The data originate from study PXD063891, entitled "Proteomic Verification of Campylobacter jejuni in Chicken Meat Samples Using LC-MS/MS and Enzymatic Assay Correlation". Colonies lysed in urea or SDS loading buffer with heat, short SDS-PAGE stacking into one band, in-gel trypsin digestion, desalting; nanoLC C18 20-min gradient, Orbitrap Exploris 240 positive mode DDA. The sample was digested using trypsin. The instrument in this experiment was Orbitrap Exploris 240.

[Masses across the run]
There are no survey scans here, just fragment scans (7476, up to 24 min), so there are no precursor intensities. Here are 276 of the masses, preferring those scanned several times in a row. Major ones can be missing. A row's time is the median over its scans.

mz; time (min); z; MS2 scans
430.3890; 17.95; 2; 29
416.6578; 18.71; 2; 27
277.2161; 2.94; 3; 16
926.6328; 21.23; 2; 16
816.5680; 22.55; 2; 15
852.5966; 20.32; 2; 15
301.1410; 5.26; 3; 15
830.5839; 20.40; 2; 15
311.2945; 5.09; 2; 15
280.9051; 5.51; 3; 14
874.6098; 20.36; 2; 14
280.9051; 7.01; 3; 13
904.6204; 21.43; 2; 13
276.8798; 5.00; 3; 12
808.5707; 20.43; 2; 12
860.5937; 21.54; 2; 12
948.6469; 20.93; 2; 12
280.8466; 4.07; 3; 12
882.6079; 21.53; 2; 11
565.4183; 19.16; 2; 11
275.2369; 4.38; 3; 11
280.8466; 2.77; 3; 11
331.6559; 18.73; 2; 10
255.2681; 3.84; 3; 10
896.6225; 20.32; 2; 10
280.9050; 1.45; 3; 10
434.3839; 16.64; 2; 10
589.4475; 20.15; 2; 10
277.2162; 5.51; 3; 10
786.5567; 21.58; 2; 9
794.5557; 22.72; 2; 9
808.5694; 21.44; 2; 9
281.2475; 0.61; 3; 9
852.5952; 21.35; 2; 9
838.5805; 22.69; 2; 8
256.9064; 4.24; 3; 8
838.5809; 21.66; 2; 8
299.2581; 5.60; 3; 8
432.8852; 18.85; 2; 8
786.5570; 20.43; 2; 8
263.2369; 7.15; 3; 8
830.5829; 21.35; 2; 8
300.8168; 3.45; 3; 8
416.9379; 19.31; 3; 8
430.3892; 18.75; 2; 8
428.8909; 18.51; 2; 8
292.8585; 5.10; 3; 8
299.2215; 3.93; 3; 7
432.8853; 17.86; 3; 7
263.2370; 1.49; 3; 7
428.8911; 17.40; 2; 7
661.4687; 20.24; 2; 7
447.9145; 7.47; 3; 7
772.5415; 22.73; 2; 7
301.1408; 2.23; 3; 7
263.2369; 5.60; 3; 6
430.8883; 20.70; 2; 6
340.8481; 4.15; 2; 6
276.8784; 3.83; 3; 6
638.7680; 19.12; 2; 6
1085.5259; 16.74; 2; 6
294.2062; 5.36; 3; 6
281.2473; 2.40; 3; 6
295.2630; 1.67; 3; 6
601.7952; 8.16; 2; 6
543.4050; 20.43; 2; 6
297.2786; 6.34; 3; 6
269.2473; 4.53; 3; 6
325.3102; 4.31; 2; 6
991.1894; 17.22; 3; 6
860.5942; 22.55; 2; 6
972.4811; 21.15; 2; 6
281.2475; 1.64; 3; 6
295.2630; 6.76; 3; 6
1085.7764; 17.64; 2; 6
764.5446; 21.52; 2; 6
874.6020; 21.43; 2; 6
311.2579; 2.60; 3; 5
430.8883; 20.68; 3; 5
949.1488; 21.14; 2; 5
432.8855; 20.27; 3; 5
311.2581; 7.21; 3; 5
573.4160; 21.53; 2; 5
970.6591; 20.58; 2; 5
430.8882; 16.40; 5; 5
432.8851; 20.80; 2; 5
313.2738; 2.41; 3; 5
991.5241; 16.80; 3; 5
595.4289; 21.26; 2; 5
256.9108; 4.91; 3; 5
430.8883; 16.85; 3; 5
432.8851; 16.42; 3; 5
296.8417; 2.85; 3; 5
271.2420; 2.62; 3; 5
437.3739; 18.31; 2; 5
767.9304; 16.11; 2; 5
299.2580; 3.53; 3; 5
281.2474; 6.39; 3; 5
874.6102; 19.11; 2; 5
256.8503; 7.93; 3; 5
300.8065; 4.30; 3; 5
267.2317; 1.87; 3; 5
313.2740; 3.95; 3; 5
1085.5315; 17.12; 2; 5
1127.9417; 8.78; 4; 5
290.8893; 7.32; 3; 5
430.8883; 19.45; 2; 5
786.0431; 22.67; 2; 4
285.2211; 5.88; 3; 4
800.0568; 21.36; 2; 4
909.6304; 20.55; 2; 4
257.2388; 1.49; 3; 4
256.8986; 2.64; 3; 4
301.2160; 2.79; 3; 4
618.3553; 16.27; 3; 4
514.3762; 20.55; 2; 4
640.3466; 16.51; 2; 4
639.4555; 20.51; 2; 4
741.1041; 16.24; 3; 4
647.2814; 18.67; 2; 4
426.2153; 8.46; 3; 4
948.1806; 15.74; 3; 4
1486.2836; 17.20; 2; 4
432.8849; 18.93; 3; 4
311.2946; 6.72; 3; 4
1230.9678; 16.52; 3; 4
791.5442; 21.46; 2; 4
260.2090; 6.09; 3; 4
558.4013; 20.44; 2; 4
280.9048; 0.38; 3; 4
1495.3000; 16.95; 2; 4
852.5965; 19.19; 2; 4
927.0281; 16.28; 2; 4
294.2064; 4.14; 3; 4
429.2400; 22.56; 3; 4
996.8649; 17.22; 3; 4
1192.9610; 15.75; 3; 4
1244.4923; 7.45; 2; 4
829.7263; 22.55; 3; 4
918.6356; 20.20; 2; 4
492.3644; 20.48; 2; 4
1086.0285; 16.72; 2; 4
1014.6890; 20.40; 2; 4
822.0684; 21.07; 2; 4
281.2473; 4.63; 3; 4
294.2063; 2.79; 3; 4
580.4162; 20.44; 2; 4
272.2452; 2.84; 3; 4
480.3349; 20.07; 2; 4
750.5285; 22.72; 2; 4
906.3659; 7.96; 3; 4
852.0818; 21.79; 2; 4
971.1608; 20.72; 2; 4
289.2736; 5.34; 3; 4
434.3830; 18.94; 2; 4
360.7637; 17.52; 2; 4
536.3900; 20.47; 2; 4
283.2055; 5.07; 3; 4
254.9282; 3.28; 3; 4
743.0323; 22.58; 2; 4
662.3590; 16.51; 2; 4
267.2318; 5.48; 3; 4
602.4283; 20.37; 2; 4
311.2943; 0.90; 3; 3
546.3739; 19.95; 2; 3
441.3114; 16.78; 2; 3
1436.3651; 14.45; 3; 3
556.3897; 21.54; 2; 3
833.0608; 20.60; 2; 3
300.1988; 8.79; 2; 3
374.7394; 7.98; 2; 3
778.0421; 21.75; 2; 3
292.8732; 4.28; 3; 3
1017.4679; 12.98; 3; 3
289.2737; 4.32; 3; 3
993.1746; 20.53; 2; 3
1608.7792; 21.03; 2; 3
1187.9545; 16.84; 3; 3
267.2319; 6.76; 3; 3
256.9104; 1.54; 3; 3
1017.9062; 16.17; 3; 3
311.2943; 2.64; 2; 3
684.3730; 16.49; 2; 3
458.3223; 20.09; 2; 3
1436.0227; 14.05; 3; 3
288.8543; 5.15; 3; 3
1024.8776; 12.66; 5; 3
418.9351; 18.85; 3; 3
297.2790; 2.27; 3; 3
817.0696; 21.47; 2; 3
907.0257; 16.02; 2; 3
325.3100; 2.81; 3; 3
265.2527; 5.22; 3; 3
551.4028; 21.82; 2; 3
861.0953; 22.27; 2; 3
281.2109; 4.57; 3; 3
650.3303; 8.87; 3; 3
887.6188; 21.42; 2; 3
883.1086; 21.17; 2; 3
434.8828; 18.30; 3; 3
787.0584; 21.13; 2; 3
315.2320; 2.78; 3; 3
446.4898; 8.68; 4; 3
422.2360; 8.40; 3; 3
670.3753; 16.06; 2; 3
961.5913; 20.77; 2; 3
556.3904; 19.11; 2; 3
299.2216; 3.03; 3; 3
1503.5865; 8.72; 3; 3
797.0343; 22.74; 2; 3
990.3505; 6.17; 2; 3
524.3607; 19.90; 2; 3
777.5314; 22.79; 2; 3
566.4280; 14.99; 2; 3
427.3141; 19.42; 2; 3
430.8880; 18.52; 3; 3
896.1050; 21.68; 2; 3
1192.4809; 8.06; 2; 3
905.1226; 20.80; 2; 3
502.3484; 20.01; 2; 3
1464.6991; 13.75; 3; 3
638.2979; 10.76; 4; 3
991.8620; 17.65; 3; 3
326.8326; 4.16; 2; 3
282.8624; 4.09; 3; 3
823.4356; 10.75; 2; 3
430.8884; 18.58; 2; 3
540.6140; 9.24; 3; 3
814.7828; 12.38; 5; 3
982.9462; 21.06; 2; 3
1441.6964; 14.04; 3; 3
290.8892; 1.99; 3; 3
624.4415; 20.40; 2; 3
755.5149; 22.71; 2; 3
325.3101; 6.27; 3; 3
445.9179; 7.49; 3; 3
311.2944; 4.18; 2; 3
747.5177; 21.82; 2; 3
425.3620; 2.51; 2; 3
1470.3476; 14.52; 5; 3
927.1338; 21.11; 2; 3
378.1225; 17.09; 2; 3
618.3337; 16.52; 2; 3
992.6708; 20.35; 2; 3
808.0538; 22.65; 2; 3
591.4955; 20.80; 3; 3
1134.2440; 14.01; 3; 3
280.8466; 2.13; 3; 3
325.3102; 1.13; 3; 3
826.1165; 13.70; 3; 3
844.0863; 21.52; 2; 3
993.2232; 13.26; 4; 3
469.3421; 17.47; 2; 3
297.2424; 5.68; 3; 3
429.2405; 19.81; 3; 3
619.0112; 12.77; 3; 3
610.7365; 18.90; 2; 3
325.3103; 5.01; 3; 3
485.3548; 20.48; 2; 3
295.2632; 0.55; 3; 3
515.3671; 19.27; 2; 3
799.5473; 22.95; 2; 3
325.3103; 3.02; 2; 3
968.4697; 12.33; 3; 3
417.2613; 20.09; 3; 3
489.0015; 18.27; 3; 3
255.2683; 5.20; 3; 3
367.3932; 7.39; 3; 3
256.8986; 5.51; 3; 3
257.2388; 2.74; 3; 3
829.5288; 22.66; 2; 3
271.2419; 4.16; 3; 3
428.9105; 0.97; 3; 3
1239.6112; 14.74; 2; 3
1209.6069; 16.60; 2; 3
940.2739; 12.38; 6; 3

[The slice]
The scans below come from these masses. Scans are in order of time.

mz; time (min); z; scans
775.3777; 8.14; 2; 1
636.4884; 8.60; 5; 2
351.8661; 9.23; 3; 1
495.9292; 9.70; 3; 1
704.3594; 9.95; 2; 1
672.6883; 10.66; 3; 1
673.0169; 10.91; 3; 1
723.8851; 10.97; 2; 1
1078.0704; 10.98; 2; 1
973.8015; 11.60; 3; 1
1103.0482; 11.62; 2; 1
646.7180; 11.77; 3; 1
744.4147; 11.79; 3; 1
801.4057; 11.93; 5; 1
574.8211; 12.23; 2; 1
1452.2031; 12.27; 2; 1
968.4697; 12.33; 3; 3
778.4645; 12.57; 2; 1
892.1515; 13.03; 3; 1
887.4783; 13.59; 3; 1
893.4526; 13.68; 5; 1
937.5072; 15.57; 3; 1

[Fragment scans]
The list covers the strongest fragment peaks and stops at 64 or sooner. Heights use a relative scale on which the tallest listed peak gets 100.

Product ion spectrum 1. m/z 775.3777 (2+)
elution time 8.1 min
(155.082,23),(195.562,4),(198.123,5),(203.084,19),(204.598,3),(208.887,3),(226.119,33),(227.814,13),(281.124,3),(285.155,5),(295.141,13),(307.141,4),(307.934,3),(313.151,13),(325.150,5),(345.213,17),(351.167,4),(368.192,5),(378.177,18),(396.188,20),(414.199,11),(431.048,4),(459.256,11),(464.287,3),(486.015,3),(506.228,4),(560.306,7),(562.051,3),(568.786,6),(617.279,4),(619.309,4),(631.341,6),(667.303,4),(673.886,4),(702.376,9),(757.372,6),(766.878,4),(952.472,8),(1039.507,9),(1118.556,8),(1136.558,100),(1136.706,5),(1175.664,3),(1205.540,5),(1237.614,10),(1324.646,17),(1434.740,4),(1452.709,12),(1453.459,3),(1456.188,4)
Rank 1: PGASTPSSYAATNPTK
Est. probability: 99%
Fragment matches: 345.21 -> y3, 459.26 -> y4, 560.31 -> y5, 631.34 -> y6, 702.38 -> y7, 952.47 -> y9, 1039.51 -> y10, 1136.56 -> y11, 568.79 -> y11^2, 1237.61 -> y12, 619.31 -> y12^2, 1324.65 -> y13, 1452.71 -> y15, 155.08 -> b2, 226.12 -> b3, 313.15 -> b4, 414.20 -> b5, 1205.54 -> b13, 1118.56 -> y11-18, 295.14 -> b4-18, 396.19 -> b5-18, 667.30 -> b8-18, 198.12 -> a3, 285.16 -> a4, 506.23 -> internal PSSYA

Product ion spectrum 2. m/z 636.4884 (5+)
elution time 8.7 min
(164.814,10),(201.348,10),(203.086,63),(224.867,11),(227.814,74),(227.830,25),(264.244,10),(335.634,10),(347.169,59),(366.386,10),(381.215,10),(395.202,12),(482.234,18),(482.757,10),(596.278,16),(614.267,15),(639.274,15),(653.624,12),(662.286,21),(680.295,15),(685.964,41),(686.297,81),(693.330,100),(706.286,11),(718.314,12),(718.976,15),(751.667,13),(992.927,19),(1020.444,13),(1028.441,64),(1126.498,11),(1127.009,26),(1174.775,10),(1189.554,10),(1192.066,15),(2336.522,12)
Rank 1: TNNYDKEGHMQYHHTGAAPVYAPNSYGR
Est. probability: 90%
Fragment matches: 395.20 -> y3, 482.23 -> y4, 596.28 -> y5, 693.33 -> y6, 347.17 -> y6^2, 992.93 -> b17^2, 662.29 -> b17^3, 1028.44 -> b18^2, 685.96 -> b18^3, 718.31 -> b19^3, 1126.50 -> b20^2, 686.30 -> b18^3 iso1, 1127.01 -> b20^2 iso1

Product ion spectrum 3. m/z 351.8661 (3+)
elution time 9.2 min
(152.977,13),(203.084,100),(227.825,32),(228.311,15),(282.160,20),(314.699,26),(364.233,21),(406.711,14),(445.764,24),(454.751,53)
Rank 1: YYVPSLRR
Est. probability: 90%
Fragment matches: 314.70 -> y5^2, 364.23 -> y6^2, 445.76 -> y7^2

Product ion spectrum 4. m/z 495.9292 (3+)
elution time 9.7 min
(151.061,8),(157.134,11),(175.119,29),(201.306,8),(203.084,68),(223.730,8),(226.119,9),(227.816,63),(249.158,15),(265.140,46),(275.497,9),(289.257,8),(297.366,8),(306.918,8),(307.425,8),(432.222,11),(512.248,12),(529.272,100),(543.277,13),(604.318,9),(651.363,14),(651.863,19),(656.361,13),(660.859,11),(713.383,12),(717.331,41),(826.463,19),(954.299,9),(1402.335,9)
Rank 1: LGDKELIGMPQER
Est. probability: 99%
Fragment matches: 175.12 -> y1, 432.22 -> y3, 529.27 -> y4, 265.14 -> y4^2, 717.33 -> y6, 543.28 -> b5, 656.36 -> b6, 826.46 -> b8, 512.25 -> y4-17, 226.12 -> internal PQ

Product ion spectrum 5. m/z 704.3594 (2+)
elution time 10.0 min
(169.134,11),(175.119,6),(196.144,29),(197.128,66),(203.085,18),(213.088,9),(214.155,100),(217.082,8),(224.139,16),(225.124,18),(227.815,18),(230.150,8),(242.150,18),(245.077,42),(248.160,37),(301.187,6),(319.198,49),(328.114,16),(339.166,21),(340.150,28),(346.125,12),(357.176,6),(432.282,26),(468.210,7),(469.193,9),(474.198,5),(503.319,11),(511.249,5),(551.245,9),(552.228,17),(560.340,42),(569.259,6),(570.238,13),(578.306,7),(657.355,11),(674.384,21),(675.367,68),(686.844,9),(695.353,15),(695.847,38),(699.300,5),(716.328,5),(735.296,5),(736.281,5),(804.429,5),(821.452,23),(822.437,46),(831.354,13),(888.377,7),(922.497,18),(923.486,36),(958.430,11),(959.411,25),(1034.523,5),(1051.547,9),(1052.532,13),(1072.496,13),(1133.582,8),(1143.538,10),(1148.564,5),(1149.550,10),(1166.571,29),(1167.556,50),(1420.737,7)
Rank 1: QIDETFNGAIATK
Est. probability: 99%
Fragment matches: 248.16 -> y2, 319.20 -> y3, 432.28 -> y4, 503.32 -> y5, 560.34 -> y6, 674.38 -> y7, 821.45 -> y8, 922.50 -> y9, 1051.55 -> y10, 1166.57 -> y11, 242.15 -> b2, 357.18 -> b3, 230.15 -> y2-18, 301.19 -> y3-18, 657.36 -> y7-17, 804.43 -> y8-17, 1034.52 -> y10-17, 1148.56 -> y11-18, 1149.55 -> y11-17, 224.14 -> b2-18, 225.12 -> b2-17, 339.17 -> b3-18, 340.15 -> b3-17, 468.21 -> b4-18, 469.19 -> b4-17, 569.26 -> b5-18, 570.24 -> b5-17, 716.33 -> b6-18, 831.35 -> b7-17, 888.38 -> b8-17, 958.43 -> b9-18, 959.41 -> b9-17, 1072.50 -> b10-17, 1143.54 -> b11-17, 214.16 -> a2, 695.35 -> precursor-18^2, 695.85 -> precursor-17^2, 217.08 -> internal DE-28, 245.08 -> internal DE, 328.11 -> internal DET-18, 346.13 -> internal DET

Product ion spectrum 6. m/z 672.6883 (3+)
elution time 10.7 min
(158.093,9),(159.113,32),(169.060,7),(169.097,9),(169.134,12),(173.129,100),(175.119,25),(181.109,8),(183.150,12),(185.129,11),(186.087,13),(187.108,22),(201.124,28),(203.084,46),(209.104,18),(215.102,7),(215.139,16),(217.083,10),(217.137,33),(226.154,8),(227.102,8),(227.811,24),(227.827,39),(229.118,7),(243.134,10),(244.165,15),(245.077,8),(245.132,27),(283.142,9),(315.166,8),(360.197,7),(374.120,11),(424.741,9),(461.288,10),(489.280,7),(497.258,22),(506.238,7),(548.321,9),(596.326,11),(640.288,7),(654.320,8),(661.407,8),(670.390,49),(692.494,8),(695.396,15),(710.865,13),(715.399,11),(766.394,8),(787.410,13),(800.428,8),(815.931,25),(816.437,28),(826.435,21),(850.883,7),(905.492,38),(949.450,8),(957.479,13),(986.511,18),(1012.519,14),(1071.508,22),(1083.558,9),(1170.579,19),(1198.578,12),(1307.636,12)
Rank 1: SINAPILHVNGDDPEAVVR
Est. probability: 99%
Fragment matches: 175.12 -> y1, 670.39 -> y6, 1071.51 -> y10, 1170.58 -> y11, 1307.64 -> y12, 654.32 -> y12^2, 710.87 -> y13^2, 815.93 -> y15^2, 201.12 -> b2, 315.17 -> b3, 158.09 -> y1-17, 173.13 -> a2, 283.14 -> internal NAP, 461.29 -> internal PILH, 816.44 -> y15^2 iso1

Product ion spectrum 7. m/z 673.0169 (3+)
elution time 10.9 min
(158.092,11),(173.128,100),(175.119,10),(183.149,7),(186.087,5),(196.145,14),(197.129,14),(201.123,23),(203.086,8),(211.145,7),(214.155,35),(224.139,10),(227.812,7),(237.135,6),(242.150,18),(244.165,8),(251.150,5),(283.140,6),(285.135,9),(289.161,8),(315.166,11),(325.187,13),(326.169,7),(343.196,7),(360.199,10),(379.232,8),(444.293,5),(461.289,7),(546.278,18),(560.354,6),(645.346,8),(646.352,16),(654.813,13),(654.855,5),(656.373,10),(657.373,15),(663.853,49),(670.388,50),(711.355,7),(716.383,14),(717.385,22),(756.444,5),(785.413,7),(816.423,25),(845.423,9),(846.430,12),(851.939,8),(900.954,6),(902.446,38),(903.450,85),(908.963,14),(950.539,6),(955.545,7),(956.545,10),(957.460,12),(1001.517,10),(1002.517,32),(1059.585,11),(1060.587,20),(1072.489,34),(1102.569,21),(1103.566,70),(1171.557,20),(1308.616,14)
Compared with scan 6, the neutral mass is about 0.99 Da heavier. Shared peaks include scan 6's b2, b3, y1 and y6. Shifted by that mass, divided by the ion's charge: that scan's y10 to 1072.49, y11 to 1171.56, y12 to 1308.62, y12^2 to 654.81, y13^2 to 711.36.
Rank 1: SINAPILHVN(deam)GDDPEAVVR
Est. probability: 99%
Fragment matches: 175.12 -> y1, 444.29 -> y4, 670.39 -> y6, 785.41 -> y7, 957.46 -> y9, 1072.49 -> y10, 1171.56 -> y11, 1308.62 -> y12, 654.81 -> y12^2, 711.36 -> y13^2, 816.42 -> y15^2, 851.94 -> y16^2, 908.96 -> y17^2, 201.12 -> b2, 315.17 -> b3, 1060.59 -> b10, 158.09 -> y1-17, 173.13 -> a2, 283.14 -> internal NAP, 461.29 -> internal PILH, 560.35 -> internal PILHV

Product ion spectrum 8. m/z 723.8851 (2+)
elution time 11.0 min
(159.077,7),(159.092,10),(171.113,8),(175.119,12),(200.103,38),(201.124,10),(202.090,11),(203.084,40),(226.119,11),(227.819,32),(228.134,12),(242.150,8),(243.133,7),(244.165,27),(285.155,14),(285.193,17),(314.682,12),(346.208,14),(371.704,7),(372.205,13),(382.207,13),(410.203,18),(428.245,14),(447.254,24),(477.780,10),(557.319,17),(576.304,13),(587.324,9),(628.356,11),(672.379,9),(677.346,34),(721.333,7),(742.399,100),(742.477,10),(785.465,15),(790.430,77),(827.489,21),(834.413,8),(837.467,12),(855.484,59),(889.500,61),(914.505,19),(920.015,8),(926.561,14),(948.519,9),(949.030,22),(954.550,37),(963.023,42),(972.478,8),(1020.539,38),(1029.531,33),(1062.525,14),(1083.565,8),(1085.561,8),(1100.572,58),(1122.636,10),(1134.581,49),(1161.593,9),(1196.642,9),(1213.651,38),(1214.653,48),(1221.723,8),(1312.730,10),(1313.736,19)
Rank 1: AAGLNMVLTETGAAK
Est. probability: 99%
Fragment matches: 346.21 -> y4, 447.25 -> y5, 576.30 -> y6, 677.35 -> y7, 790.43 -> y8, 889.50 -> y9, 1020.54 -> y10, 1134.58 -> y11, 200.10 -> b3, 201.12 -> y2-17, 410.20 -> b5-17, 242.15 -> internal AGL, 285.16 -> internal GLN

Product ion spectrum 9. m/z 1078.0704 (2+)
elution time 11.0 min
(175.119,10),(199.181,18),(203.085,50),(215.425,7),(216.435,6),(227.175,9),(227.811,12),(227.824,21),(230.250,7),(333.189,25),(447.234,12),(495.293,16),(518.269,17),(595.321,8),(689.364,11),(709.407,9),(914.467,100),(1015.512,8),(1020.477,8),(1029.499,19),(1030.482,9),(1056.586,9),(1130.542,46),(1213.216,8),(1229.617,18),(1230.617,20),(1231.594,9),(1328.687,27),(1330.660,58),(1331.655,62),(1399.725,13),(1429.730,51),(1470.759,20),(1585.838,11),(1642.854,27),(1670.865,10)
Rank 1: LIGTQGGVVTVTDPEAVANASR
Est. probability: 99%
Fragment matches: 175.12 -> y1, 333.19 -> y3, 447.23 -> y4, 518.27 -> y5, 914.47 -> y9, 1029.50 -> y10, 1130.54 -> y11, 1229.62 -> y12, 1330.66 -> y13, 1429.73 -> y14, 1585.84 -> y16, 1642.85 -> y17, 227.18 -> b2, 495.29 -> b5-18, 199.18 -> a2, 1230.62 -> y12 iso1, 1331.66 -> y13 iso1

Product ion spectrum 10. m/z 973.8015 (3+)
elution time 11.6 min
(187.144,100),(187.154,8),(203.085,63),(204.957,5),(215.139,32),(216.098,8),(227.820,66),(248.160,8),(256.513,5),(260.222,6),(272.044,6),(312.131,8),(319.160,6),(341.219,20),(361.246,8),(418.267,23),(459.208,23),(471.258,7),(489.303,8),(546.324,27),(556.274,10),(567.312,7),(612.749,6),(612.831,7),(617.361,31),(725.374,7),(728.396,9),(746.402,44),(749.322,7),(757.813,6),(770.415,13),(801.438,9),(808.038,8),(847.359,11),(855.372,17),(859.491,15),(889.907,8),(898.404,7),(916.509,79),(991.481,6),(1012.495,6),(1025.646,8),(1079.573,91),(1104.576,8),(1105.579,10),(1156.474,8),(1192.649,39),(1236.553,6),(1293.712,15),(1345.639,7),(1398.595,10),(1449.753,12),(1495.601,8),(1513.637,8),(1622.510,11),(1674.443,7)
Rank 1: TIEDLKTM(ox)GDDYNNTLYGIEAGAGLTK
Est. probability: 99%
Fragment matches: 248.16 -> y2, 361.25 -> y3, 418.27 -> y4, 489.30 -> y5, 546.32 -> y6, 617.36 -> y7, 746.40 -> y8, 859.49 -> y9, 916.51 -> y10, 1079.57 -> y11, 1192.65 -> y12, 1293.71 -> y13, 215.14 -> b2, 459.21 -> b4, 801.44 -> b7, 1398.60 -> b12, 728.40 -> y8-18, 855.37 -> b15-18^2, 187.14 -> a2, 216.10 -> internal NT

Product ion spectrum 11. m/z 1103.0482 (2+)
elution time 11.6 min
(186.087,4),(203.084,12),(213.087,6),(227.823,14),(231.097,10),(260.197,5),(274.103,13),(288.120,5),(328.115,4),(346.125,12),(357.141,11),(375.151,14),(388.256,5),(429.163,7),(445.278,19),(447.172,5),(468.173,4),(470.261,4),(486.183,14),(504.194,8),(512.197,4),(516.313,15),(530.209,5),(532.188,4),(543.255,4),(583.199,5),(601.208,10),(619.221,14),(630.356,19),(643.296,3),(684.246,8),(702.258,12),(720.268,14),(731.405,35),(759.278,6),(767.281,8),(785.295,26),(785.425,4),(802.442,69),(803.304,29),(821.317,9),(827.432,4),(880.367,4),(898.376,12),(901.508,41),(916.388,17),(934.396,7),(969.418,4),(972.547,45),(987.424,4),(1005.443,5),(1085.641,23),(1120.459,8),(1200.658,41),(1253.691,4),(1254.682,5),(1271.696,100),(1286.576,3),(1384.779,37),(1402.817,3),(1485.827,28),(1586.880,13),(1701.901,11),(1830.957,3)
Rank 1: SGETEDTTIADLAVATNAGQIK
Est. probability: 99%
Fragment matches: 260.20 -> y2, 388.26 -> y3, 445.28 -> y4, 516.31 -> y5, 630.36 -> y6, 731.41 -> y7, 802.44 -> y8, 901.51 -> y9, 972.55 -> y10, 1085.64 -> y11, 1200.66 -> y12, 1271.70 -> y13, 1384.78 -> y14, 1485.83 -> y15, 1586.88 -> y16, 1701.90 -> y17, 1830.96 -> y18, 274.10 -> b3, 375.15 -> b4, 504.19 -> b5, 619.22 -> b6, 720.27 -> b7, 821.32 -> b8, 934.40 -> b9, 1005.44 -> b10, 1120.46 -> b11, 1253.69 -> y13-18, 357.14 -> b4-18, 486.18 -> b5-18, 601.21 -> b6-18, 702.26 -> b7-18, 803.30 -> b8-18, 916.39 -> b9-18, 987.42 -> b10-18, 1286.58 -> b13-18, 186.09 -> internal NA, 213.09 -> internal ET-18, 231.10 -> internal ET, 288.12 -> internal GET, 328.12 -> internal TED-18, 346.13 -> internal TED, 447.17 -> internal TEDT

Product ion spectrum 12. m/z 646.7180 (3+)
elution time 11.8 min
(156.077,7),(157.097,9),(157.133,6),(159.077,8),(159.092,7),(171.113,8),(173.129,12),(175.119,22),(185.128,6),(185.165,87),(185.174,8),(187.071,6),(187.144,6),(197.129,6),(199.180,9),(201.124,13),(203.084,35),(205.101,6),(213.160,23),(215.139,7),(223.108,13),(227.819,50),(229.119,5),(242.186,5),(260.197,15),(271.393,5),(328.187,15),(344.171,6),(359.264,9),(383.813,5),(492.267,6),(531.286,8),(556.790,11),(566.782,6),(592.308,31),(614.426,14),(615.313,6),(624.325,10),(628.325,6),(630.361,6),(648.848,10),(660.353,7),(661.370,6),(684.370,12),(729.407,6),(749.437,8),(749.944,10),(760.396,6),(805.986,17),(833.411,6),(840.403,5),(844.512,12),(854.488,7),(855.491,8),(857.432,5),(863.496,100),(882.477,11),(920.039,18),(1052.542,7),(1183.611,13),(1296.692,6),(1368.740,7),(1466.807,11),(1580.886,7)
Rank 1: VIDLIRGQQATEALAVLK
Est. probability: 90%
Fragment matches: 260.20 -> y2, 359.26 -> y3, 614.43 -> y6, 844.51 -> y8, 749.44 -> y14^2, 805.99 -> y15^2, 863.50 -> y16^2, 920.04 -> y17^2, 213.16 -> b2, 328.19 -> b3, 242.19 -> y2-18, 854.49 -> y16-18^2, 185.17 -> a2, 749.94 -> y14^2 iso1

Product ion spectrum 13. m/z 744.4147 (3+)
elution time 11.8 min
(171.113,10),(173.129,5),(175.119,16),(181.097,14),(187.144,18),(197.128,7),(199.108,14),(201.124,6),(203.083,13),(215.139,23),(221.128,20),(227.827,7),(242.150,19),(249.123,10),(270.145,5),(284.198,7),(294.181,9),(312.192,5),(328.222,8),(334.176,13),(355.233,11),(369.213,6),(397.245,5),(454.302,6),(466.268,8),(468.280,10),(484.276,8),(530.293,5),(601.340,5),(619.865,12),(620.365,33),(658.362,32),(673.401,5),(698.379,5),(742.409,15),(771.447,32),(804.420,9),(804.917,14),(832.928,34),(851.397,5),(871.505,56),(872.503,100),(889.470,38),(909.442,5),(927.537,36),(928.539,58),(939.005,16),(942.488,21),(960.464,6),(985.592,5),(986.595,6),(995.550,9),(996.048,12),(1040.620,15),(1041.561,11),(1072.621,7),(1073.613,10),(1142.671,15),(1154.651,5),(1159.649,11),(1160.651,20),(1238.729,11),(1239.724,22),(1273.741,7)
Rank 1: AAVLVIGPDRGFAGAYSANLIR
Est. probability: 90%
Fragment matches: 175.12 -> y1, 673.40 -> y6, 804.42 -> y15^2, 832.93 -> y16^2, 889.47 -> y17^2, 939.01 -> y18^2, 995.55 -> y19^2, 242.15 -> b3, 355.23 -> b4, 454.30 -> b5, 804.92 -> y15^2 iso1, 996.05 -> y19^2 iso1

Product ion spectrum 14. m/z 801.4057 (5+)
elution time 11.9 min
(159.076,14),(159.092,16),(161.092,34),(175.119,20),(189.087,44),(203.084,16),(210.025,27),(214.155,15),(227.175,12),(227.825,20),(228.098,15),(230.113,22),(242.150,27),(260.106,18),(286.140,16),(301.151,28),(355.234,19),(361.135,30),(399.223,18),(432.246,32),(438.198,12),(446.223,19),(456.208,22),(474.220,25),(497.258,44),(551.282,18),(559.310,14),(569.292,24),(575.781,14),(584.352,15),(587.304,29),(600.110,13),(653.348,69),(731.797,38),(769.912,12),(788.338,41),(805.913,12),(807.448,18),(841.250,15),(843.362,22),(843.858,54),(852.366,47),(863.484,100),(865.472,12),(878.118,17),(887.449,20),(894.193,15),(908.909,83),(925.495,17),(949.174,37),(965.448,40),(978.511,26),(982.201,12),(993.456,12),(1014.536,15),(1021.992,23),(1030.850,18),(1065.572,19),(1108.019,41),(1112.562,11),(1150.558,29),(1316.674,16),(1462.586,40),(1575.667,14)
Rank 1: SAAAIQQIMDDAGVPKGVYTNVYASHDQVETIIADRR
Est. probability: 60%
Alternatives: none of these, 40%
Fragment matches: 175.12 -> y1, 805.91 -> y14^2, 887.45 -> y15^2, 1316.67 -> y23^2, 878.12 -> y23^3, 159.08 -> b2, 230.11 -> b3, 301.15 -> b4

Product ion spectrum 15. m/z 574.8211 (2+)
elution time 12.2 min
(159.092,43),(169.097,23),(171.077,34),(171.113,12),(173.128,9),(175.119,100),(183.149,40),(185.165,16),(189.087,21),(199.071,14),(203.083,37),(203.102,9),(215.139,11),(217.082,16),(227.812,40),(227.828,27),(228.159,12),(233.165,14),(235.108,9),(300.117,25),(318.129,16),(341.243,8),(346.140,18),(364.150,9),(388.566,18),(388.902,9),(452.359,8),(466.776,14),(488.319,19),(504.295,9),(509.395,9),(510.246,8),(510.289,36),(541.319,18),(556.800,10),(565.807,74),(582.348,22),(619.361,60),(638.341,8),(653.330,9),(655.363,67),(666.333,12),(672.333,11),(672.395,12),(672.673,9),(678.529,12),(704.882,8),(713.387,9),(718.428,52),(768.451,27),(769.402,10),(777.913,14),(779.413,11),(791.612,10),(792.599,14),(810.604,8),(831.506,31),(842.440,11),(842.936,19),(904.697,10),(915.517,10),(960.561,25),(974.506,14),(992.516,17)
Rank 1: STELVMSLLR
Est. probability: 99%
Fragment matches: 175.12 -> y1, 488.32 -> y4, 619.36 -> y5, 718.43 -> y6, 831.51 -> y7, 960.56 -> y8, 189.09 -> b2, 318.13 -> b3, 171.08 -> b2-18, 300.12 -> b3-18

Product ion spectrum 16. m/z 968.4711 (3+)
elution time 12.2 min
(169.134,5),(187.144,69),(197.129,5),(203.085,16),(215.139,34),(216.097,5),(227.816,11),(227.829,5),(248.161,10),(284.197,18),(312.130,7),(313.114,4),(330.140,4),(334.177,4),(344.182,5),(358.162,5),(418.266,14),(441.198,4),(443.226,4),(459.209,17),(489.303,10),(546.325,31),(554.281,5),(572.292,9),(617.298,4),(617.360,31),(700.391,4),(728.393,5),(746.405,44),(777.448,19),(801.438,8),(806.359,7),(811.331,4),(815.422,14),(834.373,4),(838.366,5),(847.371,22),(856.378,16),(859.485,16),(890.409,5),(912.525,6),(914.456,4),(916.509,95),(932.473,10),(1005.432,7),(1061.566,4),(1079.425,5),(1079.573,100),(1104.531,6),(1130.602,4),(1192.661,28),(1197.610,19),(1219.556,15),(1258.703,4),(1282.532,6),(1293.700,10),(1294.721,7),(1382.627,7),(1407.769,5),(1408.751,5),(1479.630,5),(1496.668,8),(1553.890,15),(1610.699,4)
Relative to scan 10, the neutral mass is about 15.99 Da lighter. Recurring here: that scan's y6, y7, y8, y9, y10, y11, y12 and y13. Shifted by that mass: that scan's b12 to 1382.63.
Rank 1: TIEDLKTMGDDYNNTLYGIEAGAGLTK
Est. probability: 99%
Fragment matches: 248.16 -> y2, 418.27 -> y4, 489.30 -> y5, 546.33 -> y6, 617.36 -> y7, 746.41 -> y8, 859.49 -> y9, 916.51 -> y10, 1079.57 -> y11, 1192.66 -> y12, 1293.70 -> y13, 215.14 -> b2, 344.18 -> b3, 459.21 -> b4, 572.29 -> b5, 700.39 -> b6, 801.44 -> b7, 932.47 -> b8, 1104.53 -> b10, 1219.56 -> b11, 1382.63 -> b12, 1496.67 -> b13, 1610.70 -> b14, 856.38 -> b15^2, 728.39 -> y8-18, 1061.57 -> y11-18, 197.13 -> b2-18, 441.20 -> b4-18, 554.28 -> b5-18, 914.46 -> b8-18, 1479.63 -> b13-17, 847.37 -> b15-18^2, 187.14 -> a2, 216.10 -> internal NT, 312.13 -> internal NNT-18, 330.14 -> internal NNT, 334.18 -> internal LYG, 358.16 -> internal IED, 443.23 -> internal NNTL

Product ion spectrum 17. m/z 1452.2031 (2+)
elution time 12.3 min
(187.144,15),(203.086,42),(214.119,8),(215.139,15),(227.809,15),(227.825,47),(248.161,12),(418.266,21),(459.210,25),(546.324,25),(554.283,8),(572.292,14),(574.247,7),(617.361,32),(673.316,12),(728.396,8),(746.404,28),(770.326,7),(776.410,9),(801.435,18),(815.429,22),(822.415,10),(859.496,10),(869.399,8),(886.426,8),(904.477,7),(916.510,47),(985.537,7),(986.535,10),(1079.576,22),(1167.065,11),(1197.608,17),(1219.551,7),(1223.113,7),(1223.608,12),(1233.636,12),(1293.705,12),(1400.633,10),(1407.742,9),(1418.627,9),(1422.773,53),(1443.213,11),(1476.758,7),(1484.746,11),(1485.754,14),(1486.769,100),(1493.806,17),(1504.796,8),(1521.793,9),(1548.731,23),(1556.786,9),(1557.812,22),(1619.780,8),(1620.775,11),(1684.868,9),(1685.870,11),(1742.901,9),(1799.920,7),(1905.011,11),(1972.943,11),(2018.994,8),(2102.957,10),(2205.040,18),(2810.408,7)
The same neutral mass as scan 16, in a different charge state and at about the same time. Recurring here: scan 16's y4, y6, y7, y8, y9, y10, y11 and y13.
Rank 1: TIEDLKTMGDDYNNTLYGIEAGAGLTK
Est. probability: 99%
Fragment matches: 248.16 -> y2, 418.27 -> y4, 546.32 -> y6, 617.36 -> y7, 746.40 -> y8, 859.50 -> y9, 916.51 -> y10, 1079.58 -> y11, 1293.71 -> y13, 1407.74 -> y14, 1521.79 -> y15, 1684.87 -> y16, 2102.96 -> y20, 1223.11 -> y23^2, 215.14 -> b2, 459.21 -> b4, 572.29 -> b5, 801.44 -> b7, 1219.55 -> b11, 728.40 -> y8-18, 554.28 -> b5-18, 187.14 -> a2, 1223.61 -> y23^2 iso1, 1685.87 -> y16 iso1

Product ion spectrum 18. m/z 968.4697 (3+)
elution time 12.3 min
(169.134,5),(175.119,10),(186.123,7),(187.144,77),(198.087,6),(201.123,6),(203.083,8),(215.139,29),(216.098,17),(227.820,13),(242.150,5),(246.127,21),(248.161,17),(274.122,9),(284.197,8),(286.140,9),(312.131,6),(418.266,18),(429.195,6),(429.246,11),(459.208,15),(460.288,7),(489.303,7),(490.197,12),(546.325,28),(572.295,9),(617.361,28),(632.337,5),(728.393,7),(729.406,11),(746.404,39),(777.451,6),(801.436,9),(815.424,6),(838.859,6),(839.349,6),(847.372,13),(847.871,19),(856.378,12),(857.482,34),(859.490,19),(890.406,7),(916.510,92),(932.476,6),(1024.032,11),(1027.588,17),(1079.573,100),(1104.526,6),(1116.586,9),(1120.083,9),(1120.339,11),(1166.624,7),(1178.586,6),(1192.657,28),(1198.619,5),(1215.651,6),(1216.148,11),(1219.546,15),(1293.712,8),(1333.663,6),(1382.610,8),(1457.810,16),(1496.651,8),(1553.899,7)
The same precursor as scan 16 and at about the same time. The peaks in common include that scan's y6, y7, y8, y9, y10, y11, y12 and y13.
Rank 1: TIEDLKTMGDDYNNTLYGIEAGAGLTK
Est. probability: 99%
Fragment matches: 248.16 -> y2, 418.27 -> y4, 489.30 -> y5, 546.33 -> y6, 617.36 -> y7, 746.40 -> y8, 859.49 -> y9, 916.51 -> y10, 1079.57 -> y11, 1192.66 -> y12, 1293.71 -> y13, 215.14 -> b2, 459.21 -> b4, 572.30 -> b5, 801.44 -> b7, 932.48 -> b8, 1104.53 -> b10, 1219.55 -> b11, 1382.61 -> b12, 1496.65 -> b13, 856.38 -> b15^2, 201.12 -> y4-17^2, 728.39 -> y8-18, 847.37 -> b15-18^2, 847.87 -> b15-17^2, 187.14 -> a2, 198.09 -> internal NT-18, 216.10 -> internal NT, 242.15 -> internal AGL

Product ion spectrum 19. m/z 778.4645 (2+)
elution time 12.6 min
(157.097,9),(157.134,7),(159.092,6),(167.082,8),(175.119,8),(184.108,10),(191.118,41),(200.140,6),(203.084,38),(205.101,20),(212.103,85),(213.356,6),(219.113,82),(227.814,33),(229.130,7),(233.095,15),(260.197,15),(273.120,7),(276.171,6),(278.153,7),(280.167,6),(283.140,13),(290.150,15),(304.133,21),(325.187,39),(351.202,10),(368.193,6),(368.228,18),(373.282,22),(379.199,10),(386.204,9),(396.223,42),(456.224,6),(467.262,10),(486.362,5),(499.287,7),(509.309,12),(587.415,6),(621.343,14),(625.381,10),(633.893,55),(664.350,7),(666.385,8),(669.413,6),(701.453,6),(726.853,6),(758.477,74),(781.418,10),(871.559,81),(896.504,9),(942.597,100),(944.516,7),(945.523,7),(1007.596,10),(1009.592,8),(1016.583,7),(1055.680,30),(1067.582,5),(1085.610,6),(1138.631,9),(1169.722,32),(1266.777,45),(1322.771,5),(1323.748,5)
Rank 1: FAAPNLALGNTILLK
Est. probability: 99%
Fragment matches: 260.20 -> y2, 373.28 -> y3, 486.36 -> y4, 587.42 -> y5, 701.45 -> y6, 758.48 -> y7, 871.56 -> y8, 942.60 -> y9, 1055.68 -> y10, 1169.72 -> y11, 1266.78 -> y12, 633.89 -> y12^2, 669.41 -> y13^2, 219.11 -> b2, 290.15 -> b3, 625.38 -> y12-17^2, 781.42 -> b8-17, 191.12 -> a2, 184.11 -> internal PN-28, 212.10 -> internal PN, 273.12 -> internal GNT, 283.14 -> internal APN, 325.19 -> internal PNL, 386.20 -> internal LGNT, 396.22 -> internal APNL, 509.31 -> internal PNLAL

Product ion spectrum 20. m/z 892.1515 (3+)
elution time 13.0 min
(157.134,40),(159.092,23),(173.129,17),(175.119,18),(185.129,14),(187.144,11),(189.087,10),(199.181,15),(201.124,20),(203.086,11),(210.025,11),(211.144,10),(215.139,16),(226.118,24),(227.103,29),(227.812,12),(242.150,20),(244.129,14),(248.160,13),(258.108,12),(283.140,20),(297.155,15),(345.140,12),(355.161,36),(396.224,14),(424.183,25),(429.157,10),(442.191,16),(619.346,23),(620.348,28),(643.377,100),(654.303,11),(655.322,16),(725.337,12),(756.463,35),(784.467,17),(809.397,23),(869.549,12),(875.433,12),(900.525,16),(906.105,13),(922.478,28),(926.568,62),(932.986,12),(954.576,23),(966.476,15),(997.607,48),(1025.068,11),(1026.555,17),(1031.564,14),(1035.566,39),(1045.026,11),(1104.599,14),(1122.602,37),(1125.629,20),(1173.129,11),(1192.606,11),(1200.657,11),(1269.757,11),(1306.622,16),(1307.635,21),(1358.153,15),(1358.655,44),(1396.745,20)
Rank 1: ISEPQAPELLTVGDVVVDVAGHTVTK
Est. probability: 90%
Fragment matches: 248.16 -> y2, 1026.56 -> y10, 1125.63 -> y11, 1396.75 -> y14, 1025.07 -> y20^2, 1173.13 -> y23^2, 201.12 -> b2, 173.13 -> a2

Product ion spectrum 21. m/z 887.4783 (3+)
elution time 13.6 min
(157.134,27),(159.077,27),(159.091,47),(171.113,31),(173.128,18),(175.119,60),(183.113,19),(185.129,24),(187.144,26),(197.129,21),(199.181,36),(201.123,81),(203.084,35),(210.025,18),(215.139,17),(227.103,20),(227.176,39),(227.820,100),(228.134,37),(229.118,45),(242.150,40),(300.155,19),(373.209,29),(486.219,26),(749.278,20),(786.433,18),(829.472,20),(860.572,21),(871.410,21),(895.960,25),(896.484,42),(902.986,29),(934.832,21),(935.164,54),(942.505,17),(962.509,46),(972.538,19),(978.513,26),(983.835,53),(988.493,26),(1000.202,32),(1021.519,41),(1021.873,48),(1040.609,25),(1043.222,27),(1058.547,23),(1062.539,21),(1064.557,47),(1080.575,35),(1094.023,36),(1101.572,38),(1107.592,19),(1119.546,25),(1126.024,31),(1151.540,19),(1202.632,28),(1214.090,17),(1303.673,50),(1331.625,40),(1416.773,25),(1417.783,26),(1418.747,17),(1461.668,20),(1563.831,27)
Rank 1: SALQNAASIAGLFLTTESVVADKPEK
Est. probability: 90%
Fragment matches: 373.21 -> y3, 786.43 -> y7, 972.54 -> y9, 1101.57 -> y10, 1202.63 -> y11, 1303.67 -> y12, 1416.77 -> y13, 1563.83 -> y14, 902.99 -> y17^2, 159.08 -> b2, 242.15 -> y4-18^2, 300.16 -> y5-17^2, 1080.58 -> b12-17, 1417.78 -> y13 iso1

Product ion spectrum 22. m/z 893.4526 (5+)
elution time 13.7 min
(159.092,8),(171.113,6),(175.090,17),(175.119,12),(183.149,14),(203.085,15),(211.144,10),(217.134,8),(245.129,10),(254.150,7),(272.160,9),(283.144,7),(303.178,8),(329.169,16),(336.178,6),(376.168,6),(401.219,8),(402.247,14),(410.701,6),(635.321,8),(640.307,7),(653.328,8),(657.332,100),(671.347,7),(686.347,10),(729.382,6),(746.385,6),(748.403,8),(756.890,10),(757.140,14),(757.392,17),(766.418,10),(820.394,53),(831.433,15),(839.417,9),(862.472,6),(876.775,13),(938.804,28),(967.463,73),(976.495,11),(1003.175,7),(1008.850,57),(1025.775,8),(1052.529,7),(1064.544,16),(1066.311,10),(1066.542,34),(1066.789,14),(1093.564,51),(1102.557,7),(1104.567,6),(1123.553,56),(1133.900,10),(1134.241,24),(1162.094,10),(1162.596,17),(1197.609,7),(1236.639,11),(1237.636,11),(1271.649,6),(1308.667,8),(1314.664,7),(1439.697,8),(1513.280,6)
Rank 1: AMYDQTLKLPFMPLWSFAHPQAIDLSERLASYAPGDLNR
Est. probability: 90%
Fragment matches: 175.12 -> y1, 402.25 -> y3, 671.35 -> y6, 336.18 -> y6^2, 831.43 -> y15^2, 1093.56 -> y20^2, 729.38 -> y20^3, 1162.09 -> y21^2, 1197.61 -> y22^2, 1314.66 -> y24^2, 876.78 -> y24^3, 938.80 -> y25^3, 976.50 -> y26^3, 1008.85 -> y27^3, 1052.53 -> y28^3, 1133.90 -> y30^3, 203.09 -> b2, 1064.54 -> b9, 1308.67 -> b11, 1439.70 -> b12, 1134.24 -> b29^3, 175.09 -> a2, 254.15 -> internal LAS-18, 272.16 -> internal LAS, 376.17 -> internal PFM, 159.09 -> W immonium, 1162.60 -> y21^2 iso1

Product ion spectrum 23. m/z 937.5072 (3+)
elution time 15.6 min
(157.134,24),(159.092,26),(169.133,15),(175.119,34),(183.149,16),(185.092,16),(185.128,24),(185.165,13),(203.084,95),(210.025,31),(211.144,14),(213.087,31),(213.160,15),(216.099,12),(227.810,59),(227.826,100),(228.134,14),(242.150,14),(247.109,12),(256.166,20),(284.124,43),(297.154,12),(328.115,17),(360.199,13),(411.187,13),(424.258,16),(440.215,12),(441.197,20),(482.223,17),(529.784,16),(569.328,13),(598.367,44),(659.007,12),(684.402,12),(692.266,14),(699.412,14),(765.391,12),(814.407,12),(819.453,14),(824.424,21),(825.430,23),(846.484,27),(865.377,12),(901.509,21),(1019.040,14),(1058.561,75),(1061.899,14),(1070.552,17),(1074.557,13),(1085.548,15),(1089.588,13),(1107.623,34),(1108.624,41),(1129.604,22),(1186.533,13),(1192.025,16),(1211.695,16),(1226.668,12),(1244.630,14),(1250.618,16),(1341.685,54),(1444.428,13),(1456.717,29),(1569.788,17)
Rank 1: ALAASVVAFAVQLIDPDAPDFTPVLNR
Est. probability: 99%
Fragment matches: 175.12 -> y1, 598.37 -> y5, 699.41 -> y6, 846.48 -> y7, 1058.56 -> y9, 529.78 -> y9^2, 1129.60 -> y10, 1244.63 -> y11, 1341.69 -> y12, 1456.72 -> y13, 1569.79 -> y14, 185.13 -> b2, 256.17 -> b3, 901.51 -> b10, 157.13 -> a2, 284.12 -> internal PDA, 328.12 -> internal DPD, 424.26 -> internal PVLN, 441.20 -> internal IDPD

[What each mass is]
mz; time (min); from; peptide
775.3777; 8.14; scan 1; PGASTPSSYAATNPTK
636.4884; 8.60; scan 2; TNNYDKEGHMQYHHTGAAPVYAPNSYGR
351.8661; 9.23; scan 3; YYVPSLRR
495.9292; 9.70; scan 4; LGDKELIGMPQER
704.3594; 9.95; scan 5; QIDETFNGAIATK
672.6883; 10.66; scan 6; SINAPILHVNGDDPEAVVR
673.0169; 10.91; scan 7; SINAPILHVN(deam)GDDPEAVVR
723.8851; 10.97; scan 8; AAGLNMVLTETGAAK
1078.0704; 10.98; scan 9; LIGTQGGVVTVTDPEAVANASR
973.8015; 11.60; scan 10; TIEDLKTM(ox)GDDYNNTLYGIEAGAGLTK
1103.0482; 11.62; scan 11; SGETEDTTIADLAVATNAGQIK
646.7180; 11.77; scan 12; VIDLIRGQQATEALAVLK
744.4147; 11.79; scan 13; AAVLVIGPDRGFAGAYSANLIR
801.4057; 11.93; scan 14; SAAAIQQIMDDAGVPKGVYTNVYASHDQVETIIADRR (uncertain)
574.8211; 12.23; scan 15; STELVMSLLR
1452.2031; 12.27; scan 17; TIEDLKTMGDDYNNTLYGIEAGAGLTK
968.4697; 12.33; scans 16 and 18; TIEDLKTMGDDYNNTLYGIEAGAGLTK
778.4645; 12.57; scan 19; FAAPNLALGNTILLK
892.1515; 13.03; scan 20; ISEPQAPELLTVGDVVVDVAGHTVTK
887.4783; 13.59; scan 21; SALQNAASIAGLFLTTESVVADKPEK
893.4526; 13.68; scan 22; AMYDQTLKLPFMPLWSFAHPQAIDLSERLASYAPGDLNR
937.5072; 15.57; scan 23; ALAASVVAFAVQLIDPDAPDFTPVLNR